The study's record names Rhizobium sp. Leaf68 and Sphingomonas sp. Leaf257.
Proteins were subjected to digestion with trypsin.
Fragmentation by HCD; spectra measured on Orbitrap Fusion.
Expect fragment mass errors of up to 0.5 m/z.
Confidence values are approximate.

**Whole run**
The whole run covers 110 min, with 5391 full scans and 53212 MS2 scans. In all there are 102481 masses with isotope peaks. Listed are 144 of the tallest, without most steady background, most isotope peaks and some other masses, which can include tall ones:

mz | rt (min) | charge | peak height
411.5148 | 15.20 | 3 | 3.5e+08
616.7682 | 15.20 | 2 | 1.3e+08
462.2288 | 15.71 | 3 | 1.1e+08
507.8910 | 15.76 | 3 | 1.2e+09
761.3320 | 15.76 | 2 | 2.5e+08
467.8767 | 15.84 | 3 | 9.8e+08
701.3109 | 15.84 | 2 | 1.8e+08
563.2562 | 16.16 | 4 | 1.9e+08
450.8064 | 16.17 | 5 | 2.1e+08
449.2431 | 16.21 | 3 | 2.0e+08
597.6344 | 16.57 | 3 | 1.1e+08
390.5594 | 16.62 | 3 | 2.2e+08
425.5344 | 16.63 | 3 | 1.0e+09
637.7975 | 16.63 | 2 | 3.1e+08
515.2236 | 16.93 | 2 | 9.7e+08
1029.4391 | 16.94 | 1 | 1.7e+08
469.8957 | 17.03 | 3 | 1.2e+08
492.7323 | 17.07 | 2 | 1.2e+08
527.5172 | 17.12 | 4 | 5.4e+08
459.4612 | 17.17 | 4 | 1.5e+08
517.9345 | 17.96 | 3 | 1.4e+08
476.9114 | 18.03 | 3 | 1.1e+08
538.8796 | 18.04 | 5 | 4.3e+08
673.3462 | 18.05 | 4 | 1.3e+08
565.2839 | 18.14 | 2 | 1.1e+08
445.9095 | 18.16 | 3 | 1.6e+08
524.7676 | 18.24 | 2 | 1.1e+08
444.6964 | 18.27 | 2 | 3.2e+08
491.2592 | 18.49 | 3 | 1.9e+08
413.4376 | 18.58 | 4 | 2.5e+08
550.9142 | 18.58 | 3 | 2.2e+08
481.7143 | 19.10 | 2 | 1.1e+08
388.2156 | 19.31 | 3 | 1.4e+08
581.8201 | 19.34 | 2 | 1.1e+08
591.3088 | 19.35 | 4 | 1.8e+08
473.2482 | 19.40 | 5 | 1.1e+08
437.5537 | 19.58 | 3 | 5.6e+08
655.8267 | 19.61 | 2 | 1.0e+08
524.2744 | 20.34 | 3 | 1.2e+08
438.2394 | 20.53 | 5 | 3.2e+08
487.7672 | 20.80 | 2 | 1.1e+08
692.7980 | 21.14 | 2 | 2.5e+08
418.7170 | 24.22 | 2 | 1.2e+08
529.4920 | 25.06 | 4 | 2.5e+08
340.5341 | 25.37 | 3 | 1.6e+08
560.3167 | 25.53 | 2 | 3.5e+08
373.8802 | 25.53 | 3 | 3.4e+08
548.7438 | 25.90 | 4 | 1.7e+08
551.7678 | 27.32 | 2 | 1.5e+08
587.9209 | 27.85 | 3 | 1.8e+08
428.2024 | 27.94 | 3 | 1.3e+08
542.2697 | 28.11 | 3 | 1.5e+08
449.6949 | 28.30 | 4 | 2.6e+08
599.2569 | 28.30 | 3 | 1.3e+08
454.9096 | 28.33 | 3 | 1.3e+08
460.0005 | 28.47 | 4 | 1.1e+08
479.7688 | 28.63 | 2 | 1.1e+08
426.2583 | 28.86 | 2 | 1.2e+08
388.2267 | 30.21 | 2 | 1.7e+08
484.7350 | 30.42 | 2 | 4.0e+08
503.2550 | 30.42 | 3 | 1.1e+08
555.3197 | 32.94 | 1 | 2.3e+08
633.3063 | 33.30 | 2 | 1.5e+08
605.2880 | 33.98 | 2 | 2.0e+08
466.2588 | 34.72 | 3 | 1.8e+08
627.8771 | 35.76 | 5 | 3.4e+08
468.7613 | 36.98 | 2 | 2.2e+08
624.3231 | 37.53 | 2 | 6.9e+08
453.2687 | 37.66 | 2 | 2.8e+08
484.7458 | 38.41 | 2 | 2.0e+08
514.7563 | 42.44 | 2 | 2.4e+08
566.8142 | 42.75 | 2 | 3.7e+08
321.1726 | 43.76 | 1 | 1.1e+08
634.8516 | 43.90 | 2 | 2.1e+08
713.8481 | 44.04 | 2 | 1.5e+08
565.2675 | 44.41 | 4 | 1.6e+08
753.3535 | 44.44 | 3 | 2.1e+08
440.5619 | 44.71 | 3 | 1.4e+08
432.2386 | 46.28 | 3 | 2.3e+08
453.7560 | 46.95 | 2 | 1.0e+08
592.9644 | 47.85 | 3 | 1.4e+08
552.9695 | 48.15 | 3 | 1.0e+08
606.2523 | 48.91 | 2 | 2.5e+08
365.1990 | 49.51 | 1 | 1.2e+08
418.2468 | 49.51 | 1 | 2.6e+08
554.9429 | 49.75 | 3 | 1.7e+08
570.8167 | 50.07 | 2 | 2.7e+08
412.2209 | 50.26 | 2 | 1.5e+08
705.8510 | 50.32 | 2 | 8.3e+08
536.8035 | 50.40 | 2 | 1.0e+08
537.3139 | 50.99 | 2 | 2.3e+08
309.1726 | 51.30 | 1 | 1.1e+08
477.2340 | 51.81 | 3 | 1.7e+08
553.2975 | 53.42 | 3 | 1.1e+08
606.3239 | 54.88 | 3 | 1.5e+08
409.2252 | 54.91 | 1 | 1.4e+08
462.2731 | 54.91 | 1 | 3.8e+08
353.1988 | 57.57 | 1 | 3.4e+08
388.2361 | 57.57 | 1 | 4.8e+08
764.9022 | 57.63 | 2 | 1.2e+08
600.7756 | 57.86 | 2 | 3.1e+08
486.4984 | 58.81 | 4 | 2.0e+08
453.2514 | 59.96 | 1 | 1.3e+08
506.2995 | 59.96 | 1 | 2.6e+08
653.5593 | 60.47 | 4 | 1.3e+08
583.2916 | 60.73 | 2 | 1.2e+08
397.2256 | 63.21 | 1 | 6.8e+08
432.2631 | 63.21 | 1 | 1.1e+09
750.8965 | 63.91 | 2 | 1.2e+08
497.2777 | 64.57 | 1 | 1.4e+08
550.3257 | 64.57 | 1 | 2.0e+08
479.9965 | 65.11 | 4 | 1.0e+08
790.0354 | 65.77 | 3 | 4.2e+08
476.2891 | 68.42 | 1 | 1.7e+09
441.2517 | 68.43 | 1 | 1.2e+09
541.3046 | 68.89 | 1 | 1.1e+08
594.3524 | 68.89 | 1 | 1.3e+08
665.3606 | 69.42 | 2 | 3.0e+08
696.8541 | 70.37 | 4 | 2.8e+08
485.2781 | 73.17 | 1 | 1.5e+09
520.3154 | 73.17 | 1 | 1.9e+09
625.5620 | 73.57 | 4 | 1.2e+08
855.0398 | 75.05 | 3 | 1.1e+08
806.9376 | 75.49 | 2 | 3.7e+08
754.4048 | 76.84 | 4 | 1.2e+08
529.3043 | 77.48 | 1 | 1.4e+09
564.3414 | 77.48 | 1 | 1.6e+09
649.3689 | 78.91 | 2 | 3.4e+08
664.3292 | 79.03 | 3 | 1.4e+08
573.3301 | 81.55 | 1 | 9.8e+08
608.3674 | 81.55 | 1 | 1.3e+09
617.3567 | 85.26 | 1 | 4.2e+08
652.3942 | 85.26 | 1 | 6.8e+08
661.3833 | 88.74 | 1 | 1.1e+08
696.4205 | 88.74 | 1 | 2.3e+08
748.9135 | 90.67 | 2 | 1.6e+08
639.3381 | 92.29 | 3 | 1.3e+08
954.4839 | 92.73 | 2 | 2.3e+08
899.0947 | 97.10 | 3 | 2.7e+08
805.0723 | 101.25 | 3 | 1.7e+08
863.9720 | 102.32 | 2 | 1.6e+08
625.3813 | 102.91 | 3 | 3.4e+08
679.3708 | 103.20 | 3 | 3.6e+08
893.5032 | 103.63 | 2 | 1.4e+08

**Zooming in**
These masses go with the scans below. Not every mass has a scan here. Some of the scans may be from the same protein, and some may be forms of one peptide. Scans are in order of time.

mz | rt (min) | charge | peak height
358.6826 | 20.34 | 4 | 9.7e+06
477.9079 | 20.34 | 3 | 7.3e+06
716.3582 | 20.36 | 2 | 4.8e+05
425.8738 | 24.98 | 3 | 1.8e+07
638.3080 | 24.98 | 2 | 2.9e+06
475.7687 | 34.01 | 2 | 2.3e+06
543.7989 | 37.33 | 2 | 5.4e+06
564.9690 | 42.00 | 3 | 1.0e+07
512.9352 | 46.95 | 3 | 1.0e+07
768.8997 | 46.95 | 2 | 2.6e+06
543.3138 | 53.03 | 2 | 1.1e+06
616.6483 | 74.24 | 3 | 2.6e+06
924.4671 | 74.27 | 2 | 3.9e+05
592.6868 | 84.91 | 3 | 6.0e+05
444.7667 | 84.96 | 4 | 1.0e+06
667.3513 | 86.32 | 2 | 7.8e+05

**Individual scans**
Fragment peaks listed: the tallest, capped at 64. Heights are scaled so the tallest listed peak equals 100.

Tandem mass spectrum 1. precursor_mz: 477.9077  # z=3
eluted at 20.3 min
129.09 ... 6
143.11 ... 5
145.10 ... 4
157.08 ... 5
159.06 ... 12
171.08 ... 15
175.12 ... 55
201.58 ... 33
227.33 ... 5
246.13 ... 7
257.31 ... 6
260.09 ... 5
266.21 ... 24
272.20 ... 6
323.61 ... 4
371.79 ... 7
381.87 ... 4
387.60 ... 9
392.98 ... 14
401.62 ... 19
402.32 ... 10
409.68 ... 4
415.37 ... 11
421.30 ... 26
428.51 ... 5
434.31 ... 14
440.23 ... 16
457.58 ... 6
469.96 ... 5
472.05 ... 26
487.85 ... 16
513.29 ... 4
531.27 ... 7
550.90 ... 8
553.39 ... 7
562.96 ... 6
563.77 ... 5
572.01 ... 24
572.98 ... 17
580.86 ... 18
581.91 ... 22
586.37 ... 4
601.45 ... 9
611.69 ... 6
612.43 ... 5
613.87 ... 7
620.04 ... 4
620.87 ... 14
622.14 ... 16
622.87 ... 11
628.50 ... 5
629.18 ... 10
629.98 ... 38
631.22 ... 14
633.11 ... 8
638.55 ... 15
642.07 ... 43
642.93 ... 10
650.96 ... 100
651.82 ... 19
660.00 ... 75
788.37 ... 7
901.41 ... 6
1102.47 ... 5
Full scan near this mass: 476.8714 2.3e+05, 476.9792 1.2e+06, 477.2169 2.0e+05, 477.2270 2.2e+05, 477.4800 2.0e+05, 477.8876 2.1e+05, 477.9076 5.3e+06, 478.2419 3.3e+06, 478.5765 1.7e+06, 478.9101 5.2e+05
Candidate: IGTWGDRDEARR
Probability: 99%
Marked peaks:
y1: 175.12
y3: 402.32
y3 2+: 201.58
y4: 531.27
y4 2+: 266.21
y5 2+: 323.61
y6 2+: 401.62
y8 2+: 487.85
y9 2+: 580.86
y9 3+: 387.60
y10 3+: 421.30
y11 2+: 660.00
b2: 171.08
b3: 272.20
b8: 901.41
y4-H2O: 513.29
y11-H2O 2+: 650.96
a2: 143.11
b4-H2O or y11 3+: 440.23
b11 2+ or y5-NH3: 629.18
precursor-H2O 3+: 472.05
W immonium: 159.06

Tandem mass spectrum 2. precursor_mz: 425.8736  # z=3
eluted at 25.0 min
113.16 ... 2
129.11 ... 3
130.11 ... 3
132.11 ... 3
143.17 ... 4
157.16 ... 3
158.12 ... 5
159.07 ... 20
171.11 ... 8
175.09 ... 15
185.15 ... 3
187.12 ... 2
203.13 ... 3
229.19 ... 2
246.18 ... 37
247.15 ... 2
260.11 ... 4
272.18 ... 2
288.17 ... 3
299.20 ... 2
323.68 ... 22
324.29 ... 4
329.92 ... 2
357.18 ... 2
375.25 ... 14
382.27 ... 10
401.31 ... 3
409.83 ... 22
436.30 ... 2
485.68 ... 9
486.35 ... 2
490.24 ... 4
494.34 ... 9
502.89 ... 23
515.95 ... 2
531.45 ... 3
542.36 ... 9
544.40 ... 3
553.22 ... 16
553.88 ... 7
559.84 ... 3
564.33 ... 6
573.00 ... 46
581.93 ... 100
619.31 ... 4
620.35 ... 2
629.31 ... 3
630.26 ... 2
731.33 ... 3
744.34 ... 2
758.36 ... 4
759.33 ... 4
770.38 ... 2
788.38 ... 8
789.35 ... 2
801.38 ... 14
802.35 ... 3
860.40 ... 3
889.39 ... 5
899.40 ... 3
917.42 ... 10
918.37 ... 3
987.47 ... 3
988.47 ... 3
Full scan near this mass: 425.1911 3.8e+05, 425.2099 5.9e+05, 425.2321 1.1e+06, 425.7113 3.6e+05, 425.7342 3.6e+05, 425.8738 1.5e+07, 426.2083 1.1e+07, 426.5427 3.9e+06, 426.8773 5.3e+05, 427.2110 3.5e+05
Compared with scan 1, the neutral mass is about 156.10 Da lighter. Shared peaks include scan 1's b2, b3 and y1. Moved by the same mass, divided by the ion's charge: that scan's y3 to 246.18 (y2 here), y4 to 375.25 (y3 here), y6 2+ to 323.68 (y5 2+ here), y8 2+ to 409.83 (y7 2+ here), y9 2+ to 502.89 (y8 2+ here).
Candidate: IGTWGDRDEAR
Probability: 98%
Marked peaks:
y1: 175.09
y2: 246.18
y3: 375.25
y4: 490.24
y5 2+: 323.68
y7 2+: 409.83
y8 2+: 502.89
y9 2+: 553.22
y10 2+: 581.93
b2: 171.11
b3: 272.18
b9 2+: 515.95
y1-H2O: 157.16
y1-NH3: 158.12
y2-NH3: 229.19
y3-H2O: 357.18
y7-NH3: 801.38
y8-NH3: 987.47
y10-H2O 2+: 573.00
b10-H2O 2+: 542.36
a2: 143.17
W immonium: 159.07
y7-NH3 iso1: 802.35

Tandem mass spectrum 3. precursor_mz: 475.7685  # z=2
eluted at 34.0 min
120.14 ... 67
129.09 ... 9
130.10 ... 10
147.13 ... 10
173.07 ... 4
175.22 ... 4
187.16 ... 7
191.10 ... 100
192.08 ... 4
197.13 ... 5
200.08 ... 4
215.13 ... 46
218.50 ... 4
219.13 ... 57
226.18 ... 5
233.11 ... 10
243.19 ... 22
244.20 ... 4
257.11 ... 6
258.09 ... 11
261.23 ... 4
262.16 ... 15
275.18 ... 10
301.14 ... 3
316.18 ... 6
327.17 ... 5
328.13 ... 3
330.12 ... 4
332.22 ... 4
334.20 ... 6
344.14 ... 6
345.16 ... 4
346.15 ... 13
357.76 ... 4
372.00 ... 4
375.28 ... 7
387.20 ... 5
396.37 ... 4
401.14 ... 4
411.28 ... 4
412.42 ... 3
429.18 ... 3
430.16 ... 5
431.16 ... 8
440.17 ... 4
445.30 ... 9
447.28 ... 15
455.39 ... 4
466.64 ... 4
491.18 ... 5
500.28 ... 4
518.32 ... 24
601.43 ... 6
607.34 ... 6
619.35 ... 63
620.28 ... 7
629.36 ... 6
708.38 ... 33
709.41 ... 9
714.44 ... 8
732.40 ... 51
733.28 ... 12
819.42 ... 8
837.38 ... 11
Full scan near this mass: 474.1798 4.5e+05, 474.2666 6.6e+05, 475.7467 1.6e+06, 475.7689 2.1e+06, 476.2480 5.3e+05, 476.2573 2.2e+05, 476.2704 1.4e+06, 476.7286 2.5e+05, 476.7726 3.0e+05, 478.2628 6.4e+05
Candidate: AFLTATAQK
Probability: 99%
Marked peaks:
y1: 147.13
y2: 275.18
y3: 346.15
y4: 447.28
y5: 518.32
y6: 619.35
y7: 732.40
b2: 219.13
b3: 332.22
y1-H2O: 129.09
y1-NH3: 130.10
y2-NH3: 258.09
y4-H2O: 429.18
y4-H2O 2+: 215.13
y5-H2O: 500.28
y6-H2O: 601.43
y7-H2O: 714.44
a2: 191.10
F immonium: 120.14
y6 iso1: 620.28
y7 iso1: 733.28

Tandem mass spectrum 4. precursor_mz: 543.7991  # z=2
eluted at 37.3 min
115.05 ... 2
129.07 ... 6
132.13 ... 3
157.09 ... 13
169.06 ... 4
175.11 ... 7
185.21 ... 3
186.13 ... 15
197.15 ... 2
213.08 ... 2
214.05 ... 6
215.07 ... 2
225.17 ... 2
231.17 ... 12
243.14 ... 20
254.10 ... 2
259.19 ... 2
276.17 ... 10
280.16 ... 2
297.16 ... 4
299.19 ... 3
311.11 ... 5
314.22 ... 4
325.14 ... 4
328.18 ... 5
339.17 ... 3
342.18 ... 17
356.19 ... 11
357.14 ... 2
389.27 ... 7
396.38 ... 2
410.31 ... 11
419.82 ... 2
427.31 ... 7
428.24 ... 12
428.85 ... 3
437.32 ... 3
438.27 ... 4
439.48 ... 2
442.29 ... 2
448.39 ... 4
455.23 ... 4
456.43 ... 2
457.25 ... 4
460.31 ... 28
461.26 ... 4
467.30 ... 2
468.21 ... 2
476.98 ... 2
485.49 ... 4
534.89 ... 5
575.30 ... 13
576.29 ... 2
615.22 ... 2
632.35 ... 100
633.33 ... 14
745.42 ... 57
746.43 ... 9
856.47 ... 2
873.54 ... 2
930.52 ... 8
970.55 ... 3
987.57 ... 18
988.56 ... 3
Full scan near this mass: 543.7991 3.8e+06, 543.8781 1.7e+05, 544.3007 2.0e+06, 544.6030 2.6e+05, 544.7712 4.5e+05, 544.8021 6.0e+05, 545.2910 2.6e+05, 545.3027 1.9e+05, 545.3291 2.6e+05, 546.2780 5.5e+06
Candidate: VGGQLGDAITR
Probability: 99%
Marked peaks:
y1: 175.11
y2: 276.17
y3: 389.27
y4: 460.31
y5: 575.30
y6: 632.35
y7: 745.42
y8: 873.54
y9: 930.52
y10: 987.57
b2: 157.09
b3: 214.05
b4: 342.18
b5: 455.23
y2-NH3: 259.19
y4-H2O: 442.29
y6-NH3: 615.22
y8-NH3: 856.47
y8-H2O 2+: 428.24
y10-NH3: 970.55
b4-NH3: 325.14
b5-NH3: 438.27
a2: 129.07
a3: 186.13
a4: 314.22
a5: 427.31
precursor-H2O 2+: 534.89
y4 iso1: 461.26
y5 iso1: 576.29
y6 iso1: 633.33
y7 iso1: 746.43
y10 iso1: 988.56

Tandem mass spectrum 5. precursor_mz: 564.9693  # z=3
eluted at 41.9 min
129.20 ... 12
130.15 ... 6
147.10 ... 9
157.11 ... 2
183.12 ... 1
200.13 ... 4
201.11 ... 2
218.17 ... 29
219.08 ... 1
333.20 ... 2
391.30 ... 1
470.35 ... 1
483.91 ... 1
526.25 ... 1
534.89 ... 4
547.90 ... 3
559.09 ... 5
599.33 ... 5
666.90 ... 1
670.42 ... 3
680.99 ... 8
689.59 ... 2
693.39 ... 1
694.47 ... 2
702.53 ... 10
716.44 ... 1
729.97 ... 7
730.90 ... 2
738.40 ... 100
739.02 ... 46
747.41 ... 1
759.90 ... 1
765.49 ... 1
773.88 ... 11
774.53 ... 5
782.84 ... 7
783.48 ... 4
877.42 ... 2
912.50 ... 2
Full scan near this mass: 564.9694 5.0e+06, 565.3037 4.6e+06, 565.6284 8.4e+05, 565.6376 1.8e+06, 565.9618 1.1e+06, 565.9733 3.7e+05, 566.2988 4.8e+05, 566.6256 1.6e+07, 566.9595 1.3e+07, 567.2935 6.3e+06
Candidate: RIVTEAIERYEDAK
Probability: 99%
Marked peaks:
y1: 147.10
y2: 218.17
y9 2+: 547.90
b5: 599.33
b6: 670.42
b7: 783.48
b8: 912.50
b9 2+: 534.89
b11 2+: 680.99
b12 2+: 738.40
b13 2+: 773.88
y2-H2O: 200.13
a1: 129.20
precursor-H2O 3+: 559.09

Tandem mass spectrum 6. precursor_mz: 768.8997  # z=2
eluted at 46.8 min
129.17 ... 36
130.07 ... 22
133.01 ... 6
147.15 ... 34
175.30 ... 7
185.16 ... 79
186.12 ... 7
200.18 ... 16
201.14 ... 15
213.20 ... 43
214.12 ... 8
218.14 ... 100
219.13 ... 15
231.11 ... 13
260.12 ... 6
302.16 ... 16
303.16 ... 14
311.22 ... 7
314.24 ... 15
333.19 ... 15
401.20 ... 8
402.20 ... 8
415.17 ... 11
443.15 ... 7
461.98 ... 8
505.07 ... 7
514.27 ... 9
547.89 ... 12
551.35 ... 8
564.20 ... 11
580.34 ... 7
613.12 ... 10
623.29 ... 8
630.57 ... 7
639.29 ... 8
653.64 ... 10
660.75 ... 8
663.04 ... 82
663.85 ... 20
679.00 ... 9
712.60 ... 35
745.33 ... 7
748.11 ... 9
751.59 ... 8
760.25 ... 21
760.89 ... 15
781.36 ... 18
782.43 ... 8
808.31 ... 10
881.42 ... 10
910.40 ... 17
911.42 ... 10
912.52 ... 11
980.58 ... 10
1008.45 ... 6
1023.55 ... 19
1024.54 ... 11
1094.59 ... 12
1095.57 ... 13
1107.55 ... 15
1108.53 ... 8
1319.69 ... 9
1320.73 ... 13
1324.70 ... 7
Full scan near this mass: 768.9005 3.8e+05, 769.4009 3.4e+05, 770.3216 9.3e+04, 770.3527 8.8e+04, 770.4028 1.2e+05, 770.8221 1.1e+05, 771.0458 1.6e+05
Compared with scan 5, the neutral mass is about 156.10 Da lighter. Recurring here: scan 5's y1, y2 and y9 2+. Shifted by that mass: that scan's b5 to 443.15 (b4 here), b6 to 514.27 (b5 here).
Candidate: IVTEAIERYEDAK
Probability: 99%
Marked peaks:
y1: 147.15
y2: 218.14
y3: 333.19
y6: 781.36
y7: 910.40
y8: 1023.55
y9: 1094.59
y9 2+: 547.89
y11: 1324.70
y11 2+: 663.04
y12 2+: 712.60
b2: 213.20
b3: 314.24
b4: 443.15
b5: 514.27
b8: 912.52
b11: 1319.69
y1-H2O: 129.17
y2-H2O: 200.18
a2: 185.16
precursor-H2O 2+: 760.25
y6 iso1: 782.43
y7 iso1: 911.42
y8 iso1: 1024.54

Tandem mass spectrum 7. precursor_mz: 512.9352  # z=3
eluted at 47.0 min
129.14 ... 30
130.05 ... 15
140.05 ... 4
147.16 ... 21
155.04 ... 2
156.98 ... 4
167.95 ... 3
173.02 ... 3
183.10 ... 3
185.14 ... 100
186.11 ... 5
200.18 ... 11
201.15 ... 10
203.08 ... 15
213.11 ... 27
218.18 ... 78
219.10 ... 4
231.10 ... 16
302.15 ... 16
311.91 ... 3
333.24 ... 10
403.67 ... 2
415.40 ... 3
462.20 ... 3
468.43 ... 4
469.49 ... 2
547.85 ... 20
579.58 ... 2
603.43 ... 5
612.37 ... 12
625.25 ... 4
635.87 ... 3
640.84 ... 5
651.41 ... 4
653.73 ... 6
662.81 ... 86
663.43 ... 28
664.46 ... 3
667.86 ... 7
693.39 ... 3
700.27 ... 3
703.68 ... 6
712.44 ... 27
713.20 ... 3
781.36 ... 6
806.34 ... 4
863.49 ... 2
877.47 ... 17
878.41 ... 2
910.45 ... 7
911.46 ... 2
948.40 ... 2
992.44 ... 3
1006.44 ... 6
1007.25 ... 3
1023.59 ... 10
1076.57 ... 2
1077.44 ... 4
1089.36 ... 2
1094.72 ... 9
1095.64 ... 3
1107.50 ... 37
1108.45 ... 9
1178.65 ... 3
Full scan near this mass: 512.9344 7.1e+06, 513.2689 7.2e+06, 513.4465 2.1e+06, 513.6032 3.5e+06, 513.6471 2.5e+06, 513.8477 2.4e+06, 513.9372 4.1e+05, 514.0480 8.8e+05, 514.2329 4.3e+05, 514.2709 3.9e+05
Same neutral mass as scan 6, at another charge and at about the same time. Recurring here: that scan's y3, y6, y7, y8, y9, y9 2+, y11 2+ and y12 2+.
Candidate: IVTEAIERYEDAK
Probability: 99%
Marked peaks:
y1: 147.16
y2: 218.18
y3: 333.24
y4: 462.20
y5: 625.25
y6: 781.36
y7: 910.45
y8: 1023.59
y9: 1094.72
y9 2+: 547.85
y10 2+: 612.37
y11 2+: 662.81
y12 2+: 712.44
b2: 213.11
y1-H2O: 129.14
y2-H2O: 200.18
y9-H2O: 1076.57
a2: 185.14
y7 iso1: 911.46
y9 iso1: 1095.64

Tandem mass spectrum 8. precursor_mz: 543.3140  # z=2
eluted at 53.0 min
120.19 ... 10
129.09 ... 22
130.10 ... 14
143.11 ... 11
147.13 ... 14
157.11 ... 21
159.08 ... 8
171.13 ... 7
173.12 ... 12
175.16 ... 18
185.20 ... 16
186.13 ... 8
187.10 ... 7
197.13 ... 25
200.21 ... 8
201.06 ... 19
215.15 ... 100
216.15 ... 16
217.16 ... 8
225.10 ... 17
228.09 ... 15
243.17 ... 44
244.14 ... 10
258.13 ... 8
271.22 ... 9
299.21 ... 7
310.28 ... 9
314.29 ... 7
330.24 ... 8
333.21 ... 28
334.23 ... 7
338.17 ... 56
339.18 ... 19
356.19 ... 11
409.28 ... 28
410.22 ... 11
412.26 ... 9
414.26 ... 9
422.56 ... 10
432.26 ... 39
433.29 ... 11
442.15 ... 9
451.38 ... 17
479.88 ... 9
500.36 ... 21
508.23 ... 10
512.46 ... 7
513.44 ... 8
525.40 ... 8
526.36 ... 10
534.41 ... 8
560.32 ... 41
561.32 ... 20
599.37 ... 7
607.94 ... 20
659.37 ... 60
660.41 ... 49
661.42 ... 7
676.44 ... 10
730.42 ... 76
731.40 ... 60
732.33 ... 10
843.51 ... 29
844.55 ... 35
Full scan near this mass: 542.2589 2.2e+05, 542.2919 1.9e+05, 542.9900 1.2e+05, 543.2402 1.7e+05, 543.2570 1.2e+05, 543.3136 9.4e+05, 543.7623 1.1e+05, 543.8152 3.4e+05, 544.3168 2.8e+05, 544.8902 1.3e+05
Candidate: ELLAVQVGEK
Probability: 99%
Marked peaks:
y1: 147.13
y3: 333.21
y4: 432.26
y5: 560.32
y6: 659.37
y6 2+: 330.24
y7: 730.42
y8: 843.51
b2: 243.17
b3: 356.19
b5: 526.36
y1-H2O: 129.09
y2-H2O: 258.13
y4-H2O: 414.26
b2-H2O: 225.10
b3-H2O: 338.17
b4-H2O: 409.28
a2: 215.15
precursor-H2O 2+: 534.41
y4 iso1: 433.29
y5 iso1: 561.32

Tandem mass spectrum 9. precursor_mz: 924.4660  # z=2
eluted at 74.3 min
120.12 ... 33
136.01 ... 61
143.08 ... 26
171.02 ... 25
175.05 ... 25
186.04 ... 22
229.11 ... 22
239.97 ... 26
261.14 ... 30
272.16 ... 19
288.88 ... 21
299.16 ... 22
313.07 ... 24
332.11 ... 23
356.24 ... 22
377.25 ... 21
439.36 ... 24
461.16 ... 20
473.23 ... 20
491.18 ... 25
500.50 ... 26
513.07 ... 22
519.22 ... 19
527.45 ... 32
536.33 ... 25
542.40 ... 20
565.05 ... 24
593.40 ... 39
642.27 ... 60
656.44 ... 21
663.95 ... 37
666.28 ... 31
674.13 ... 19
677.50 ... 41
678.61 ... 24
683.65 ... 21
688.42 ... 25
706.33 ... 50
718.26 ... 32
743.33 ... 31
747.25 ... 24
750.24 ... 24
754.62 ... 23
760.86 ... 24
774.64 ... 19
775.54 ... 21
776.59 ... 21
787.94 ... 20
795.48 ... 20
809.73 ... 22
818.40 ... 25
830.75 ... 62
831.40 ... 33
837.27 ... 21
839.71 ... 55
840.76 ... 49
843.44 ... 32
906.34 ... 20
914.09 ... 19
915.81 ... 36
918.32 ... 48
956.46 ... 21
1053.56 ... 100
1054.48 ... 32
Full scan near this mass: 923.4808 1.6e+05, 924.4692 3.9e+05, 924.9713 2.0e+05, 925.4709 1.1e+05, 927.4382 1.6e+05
Candidate: AVQGYEFPIHLTDTTR
Probability: 99%
Marked peaks:
y1: 175.05
y3: 377.25
y5: 593.40
y6: 706.33
y7: 843.44
y8: 956.46
y9: 1053.56
y9 2+: 527.45
y13 2+: 775.54
y14 2+: 839.71
b2: 171.02
b3: 299.16
b4: 356.24
b5: 519.22
b7: 795.48
y6-H2O: 688.42
a2: 143.08
a5: 491.18
precursor-H2O 2+: 915.81
F immonium: 120.12
Y immonium: 136.01
y9 iso1: 1054.48

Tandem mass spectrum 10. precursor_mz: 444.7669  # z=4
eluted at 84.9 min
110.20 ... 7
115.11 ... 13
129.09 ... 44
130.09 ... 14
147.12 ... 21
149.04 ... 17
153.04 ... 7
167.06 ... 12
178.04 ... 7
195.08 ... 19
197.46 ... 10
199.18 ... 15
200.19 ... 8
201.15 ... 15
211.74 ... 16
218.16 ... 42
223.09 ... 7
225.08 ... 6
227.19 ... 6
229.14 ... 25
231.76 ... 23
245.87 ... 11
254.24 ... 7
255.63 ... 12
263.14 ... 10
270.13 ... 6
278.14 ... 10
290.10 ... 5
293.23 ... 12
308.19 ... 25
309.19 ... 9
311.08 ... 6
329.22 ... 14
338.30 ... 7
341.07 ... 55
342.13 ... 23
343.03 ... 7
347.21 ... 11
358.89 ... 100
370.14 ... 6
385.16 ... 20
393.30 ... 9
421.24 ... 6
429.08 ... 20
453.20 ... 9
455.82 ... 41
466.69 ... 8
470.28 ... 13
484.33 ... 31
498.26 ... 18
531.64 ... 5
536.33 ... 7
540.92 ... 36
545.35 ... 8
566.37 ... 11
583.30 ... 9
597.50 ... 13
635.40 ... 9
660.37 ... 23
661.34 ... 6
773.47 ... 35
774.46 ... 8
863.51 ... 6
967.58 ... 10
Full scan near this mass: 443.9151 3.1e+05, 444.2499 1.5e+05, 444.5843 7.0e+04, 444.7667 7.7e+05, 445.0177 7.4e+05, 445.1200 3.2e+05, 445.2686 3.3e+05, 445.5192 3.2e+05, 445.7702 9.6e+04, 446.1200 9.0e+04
Candidate: LKPMLLLGHLDVVEAK
Probability: 99%
Marked peaks:
y1: 147.12
y2: 218.16
y3: 347.21
y5: 545.35
y6: 660.37
y7: 773.47
y8 2+: 455.82
y9: 967.58
y9 2+: 484.33
y10 2+: 540.92
y11 2+: 597.50
b4: 470.28
b5: 583.30
y1-H2O: 129.09
y2-NH3: 201.15
y3-H2O: 329.22
b2-NH3: 225.08
b4-NH3: 453.20
b5-NH3: 566.37
H immonium: 110.20
y6 iso1: 661.34
y7 iso1: 774.46

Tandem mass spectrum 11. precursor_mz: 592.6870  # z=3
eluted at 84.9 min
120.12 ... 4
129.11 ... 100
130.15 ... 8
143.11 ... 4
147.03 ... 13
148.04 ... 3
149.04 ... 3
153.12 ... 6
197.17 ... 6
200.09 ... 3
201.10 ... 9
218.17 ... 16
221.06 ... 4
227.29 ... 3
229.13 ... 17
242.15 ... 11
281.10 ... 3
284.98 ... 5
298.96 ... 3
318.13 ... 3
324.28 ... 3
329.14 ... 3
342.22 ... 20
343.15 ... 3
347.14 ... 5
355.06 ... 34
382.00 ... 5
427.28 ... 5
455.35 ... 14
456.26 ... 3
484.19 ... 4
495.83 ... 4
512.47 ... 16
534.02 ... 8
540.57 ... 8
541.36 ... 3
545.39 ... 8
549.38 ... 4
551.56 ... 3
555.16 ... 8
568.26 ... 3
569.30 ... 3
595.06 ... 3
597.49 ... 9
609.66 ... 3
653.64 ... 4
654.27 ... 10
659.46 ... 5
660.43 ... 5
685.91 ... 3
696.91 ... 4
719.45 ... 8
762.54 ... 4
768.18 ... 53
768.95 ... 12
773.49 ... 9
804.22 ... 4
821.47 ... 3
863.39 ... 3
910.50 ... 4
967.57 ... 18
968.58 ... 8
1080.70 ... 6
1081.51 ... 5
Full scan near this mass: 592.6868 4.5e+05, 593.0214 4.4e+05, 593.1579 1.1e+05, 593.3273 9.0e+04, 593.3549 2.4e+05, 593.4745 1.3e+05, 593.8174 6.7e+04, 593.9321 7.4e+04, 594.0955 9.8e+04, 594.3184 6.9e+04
Same neutral mass as scan 10, in a different charge state and at about the same time. Recurring here: scan 10's y1, y2, y3, y5, y6, y7, y9 and y11 2+.
Candidate: LKPMLLLGHLDVVEAK
Probability: 99%
Marked peaks:
y1: 147.03
y2: 218.17
y3: 347.14
y5: 545.39
y6: 660.43
y7: 773.49
y8: 910.50
y9: 967.57
y10: 1080.70
y11 2+: 597.49
y12 2+: 654.27
y13 2+: 719.45
y14 2+: 768.18
y14 3+: 512.47
b2: 242.15
y1-H2O: 129.11
y2-NH3: 201.10
y10-H2O 3+: 355.06
y9 iso1: 968.58
y10 iso1: 1081.51

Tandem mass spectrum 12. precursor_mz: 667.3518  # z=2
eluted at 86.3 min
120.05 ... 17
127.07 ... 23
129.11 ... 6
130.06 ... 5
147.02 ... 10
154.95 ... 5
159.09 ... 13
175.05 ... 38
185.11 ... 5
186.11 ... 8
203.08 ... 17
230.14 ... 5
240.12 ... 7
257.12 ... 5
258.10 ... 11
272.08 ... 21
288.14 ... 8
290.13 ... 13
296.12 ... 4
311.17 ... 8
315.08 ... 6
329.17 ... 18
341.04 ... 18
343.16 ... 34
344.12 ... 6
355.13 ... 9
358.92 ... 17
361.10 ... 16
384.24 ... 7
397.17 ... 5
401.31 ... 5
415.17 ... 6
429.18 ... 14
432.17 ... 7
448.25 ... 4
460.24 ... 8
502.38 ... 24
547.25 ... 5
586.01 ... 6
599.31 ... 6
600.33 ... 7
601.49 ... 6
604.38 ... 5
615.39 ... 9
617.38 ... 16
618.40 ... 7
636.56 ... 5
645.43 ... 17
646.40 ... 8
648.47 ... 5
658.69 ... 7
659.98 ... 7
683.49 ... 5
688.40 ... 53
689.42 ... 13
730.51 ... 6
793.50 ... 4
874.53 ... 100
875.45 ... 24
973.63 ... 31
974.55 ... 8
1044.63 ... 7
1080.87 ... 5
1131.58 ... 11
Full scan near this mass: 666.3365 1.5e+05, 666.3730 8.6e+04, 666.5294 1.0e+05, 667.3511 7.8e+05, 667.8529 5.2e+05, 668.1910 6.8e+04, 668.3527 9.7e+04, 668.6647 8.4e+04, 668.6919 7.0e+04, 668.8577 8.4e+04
Candidate: AMSAVWADTLIR
Probability: 99%
Marked peaks:
y2: 288.14
y3: 401.31
y4: 502.38
y5: 617.38
y6: 688.40
y7: 874.53
y8: 973.63
y9: 1044.63
y10: 1131.58
b2: 203.08
b3: 290.13
b4: 361.10
b5: 460.24
y3-NH3: 384.24
y5-H2O: 599.31
y5-NH3: 600.33
b2-H2O: 185.11
b2-NH3: 186.11
b3-H2O: 272.08
b4-H2O: 343.16
a5: 432.17
a2 or y1: 175.05
W immonium: 159.09
y6 iso1: 689.42
y7 iso1: 875.45
y8 iso1: 974.55

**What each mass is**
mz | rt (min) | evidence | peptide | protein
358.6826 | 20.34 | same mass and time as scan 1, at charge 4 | IGTWGDRDEARR | ppa
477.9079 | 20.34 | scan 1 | IGTWGDRDEARR | ppa
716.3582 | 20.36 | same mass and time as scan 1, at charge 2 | IGTWGDRDEARR | ppa
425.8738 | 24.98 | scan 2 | IGTWGDRDEAR | ppa
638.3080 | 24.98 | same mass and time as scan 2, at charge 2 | IGTWGDRDEAR | ppa
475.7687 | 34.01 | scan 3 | AFLTATAQK | M20/M25/M40 family metallo-hydrolase (A0A7Y7QUU6)
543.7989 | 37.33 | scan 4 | VGGQLGDAITR | M20/M25/M40 family metallo-hydrolase (A0A7Y7QUU6)
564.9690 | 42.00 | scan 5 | RIVTEAIERYEDAK | ppa
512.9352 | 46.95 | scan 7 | IVTEAIERYEDAK | ppa
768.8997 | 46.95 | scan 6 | IVTEAIERYEDAK | ppa
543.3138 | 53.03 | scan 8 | ELLAVQVGEK | M20/M25/M40 family metallo-hydrolase (A0A7Y7QUU6)
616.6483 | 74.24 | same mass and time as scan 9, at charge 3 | AVQGYEFPIHLTDTTR | M20/M25/M40 family metallo-hydrolase (A0A7Y7QUU6)
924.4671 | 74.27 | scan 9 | AVQGYEFPIHLTDTTR | M20/M25/M40 family metallo-hydrolase (A0A7Y7QUU6)
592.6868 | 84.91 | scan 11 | LKPMLLLGHLDVVEAK | M20/M25/M40 family metallo-hydrolase (A0A7Y7QUU6)
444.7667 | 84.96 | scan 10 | LKPMLLLGHLDVVEAK | M20/M25/M40 family metallo-hydrolase (A0A7Y7QUU6)
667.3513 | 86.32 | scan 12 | AMSAVWADTLIR | M20/M25/M40 family metallo-hydrolase (A0A7Y7QUU6)

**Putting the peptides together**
- Scans 1, 2, 5, 6 and 7: 4 peptides of Inorganic pyrophosphatase (ppa, A0ABU5LV54, Sphingomonas sanguinis). These scans cover residues 153-177 of its 192 residues.
- Scans 3, 4, 8, 9, 10, 11 and 12: 6 peptides of M20/M25/M40 family metallo-hydrolase (HKX05_11845, A0A7Y7QUU6, Sphingomonas sanguinis). These scans cover residues 101-116, 144-155, 214-223 and 257-292 of its 469 residues.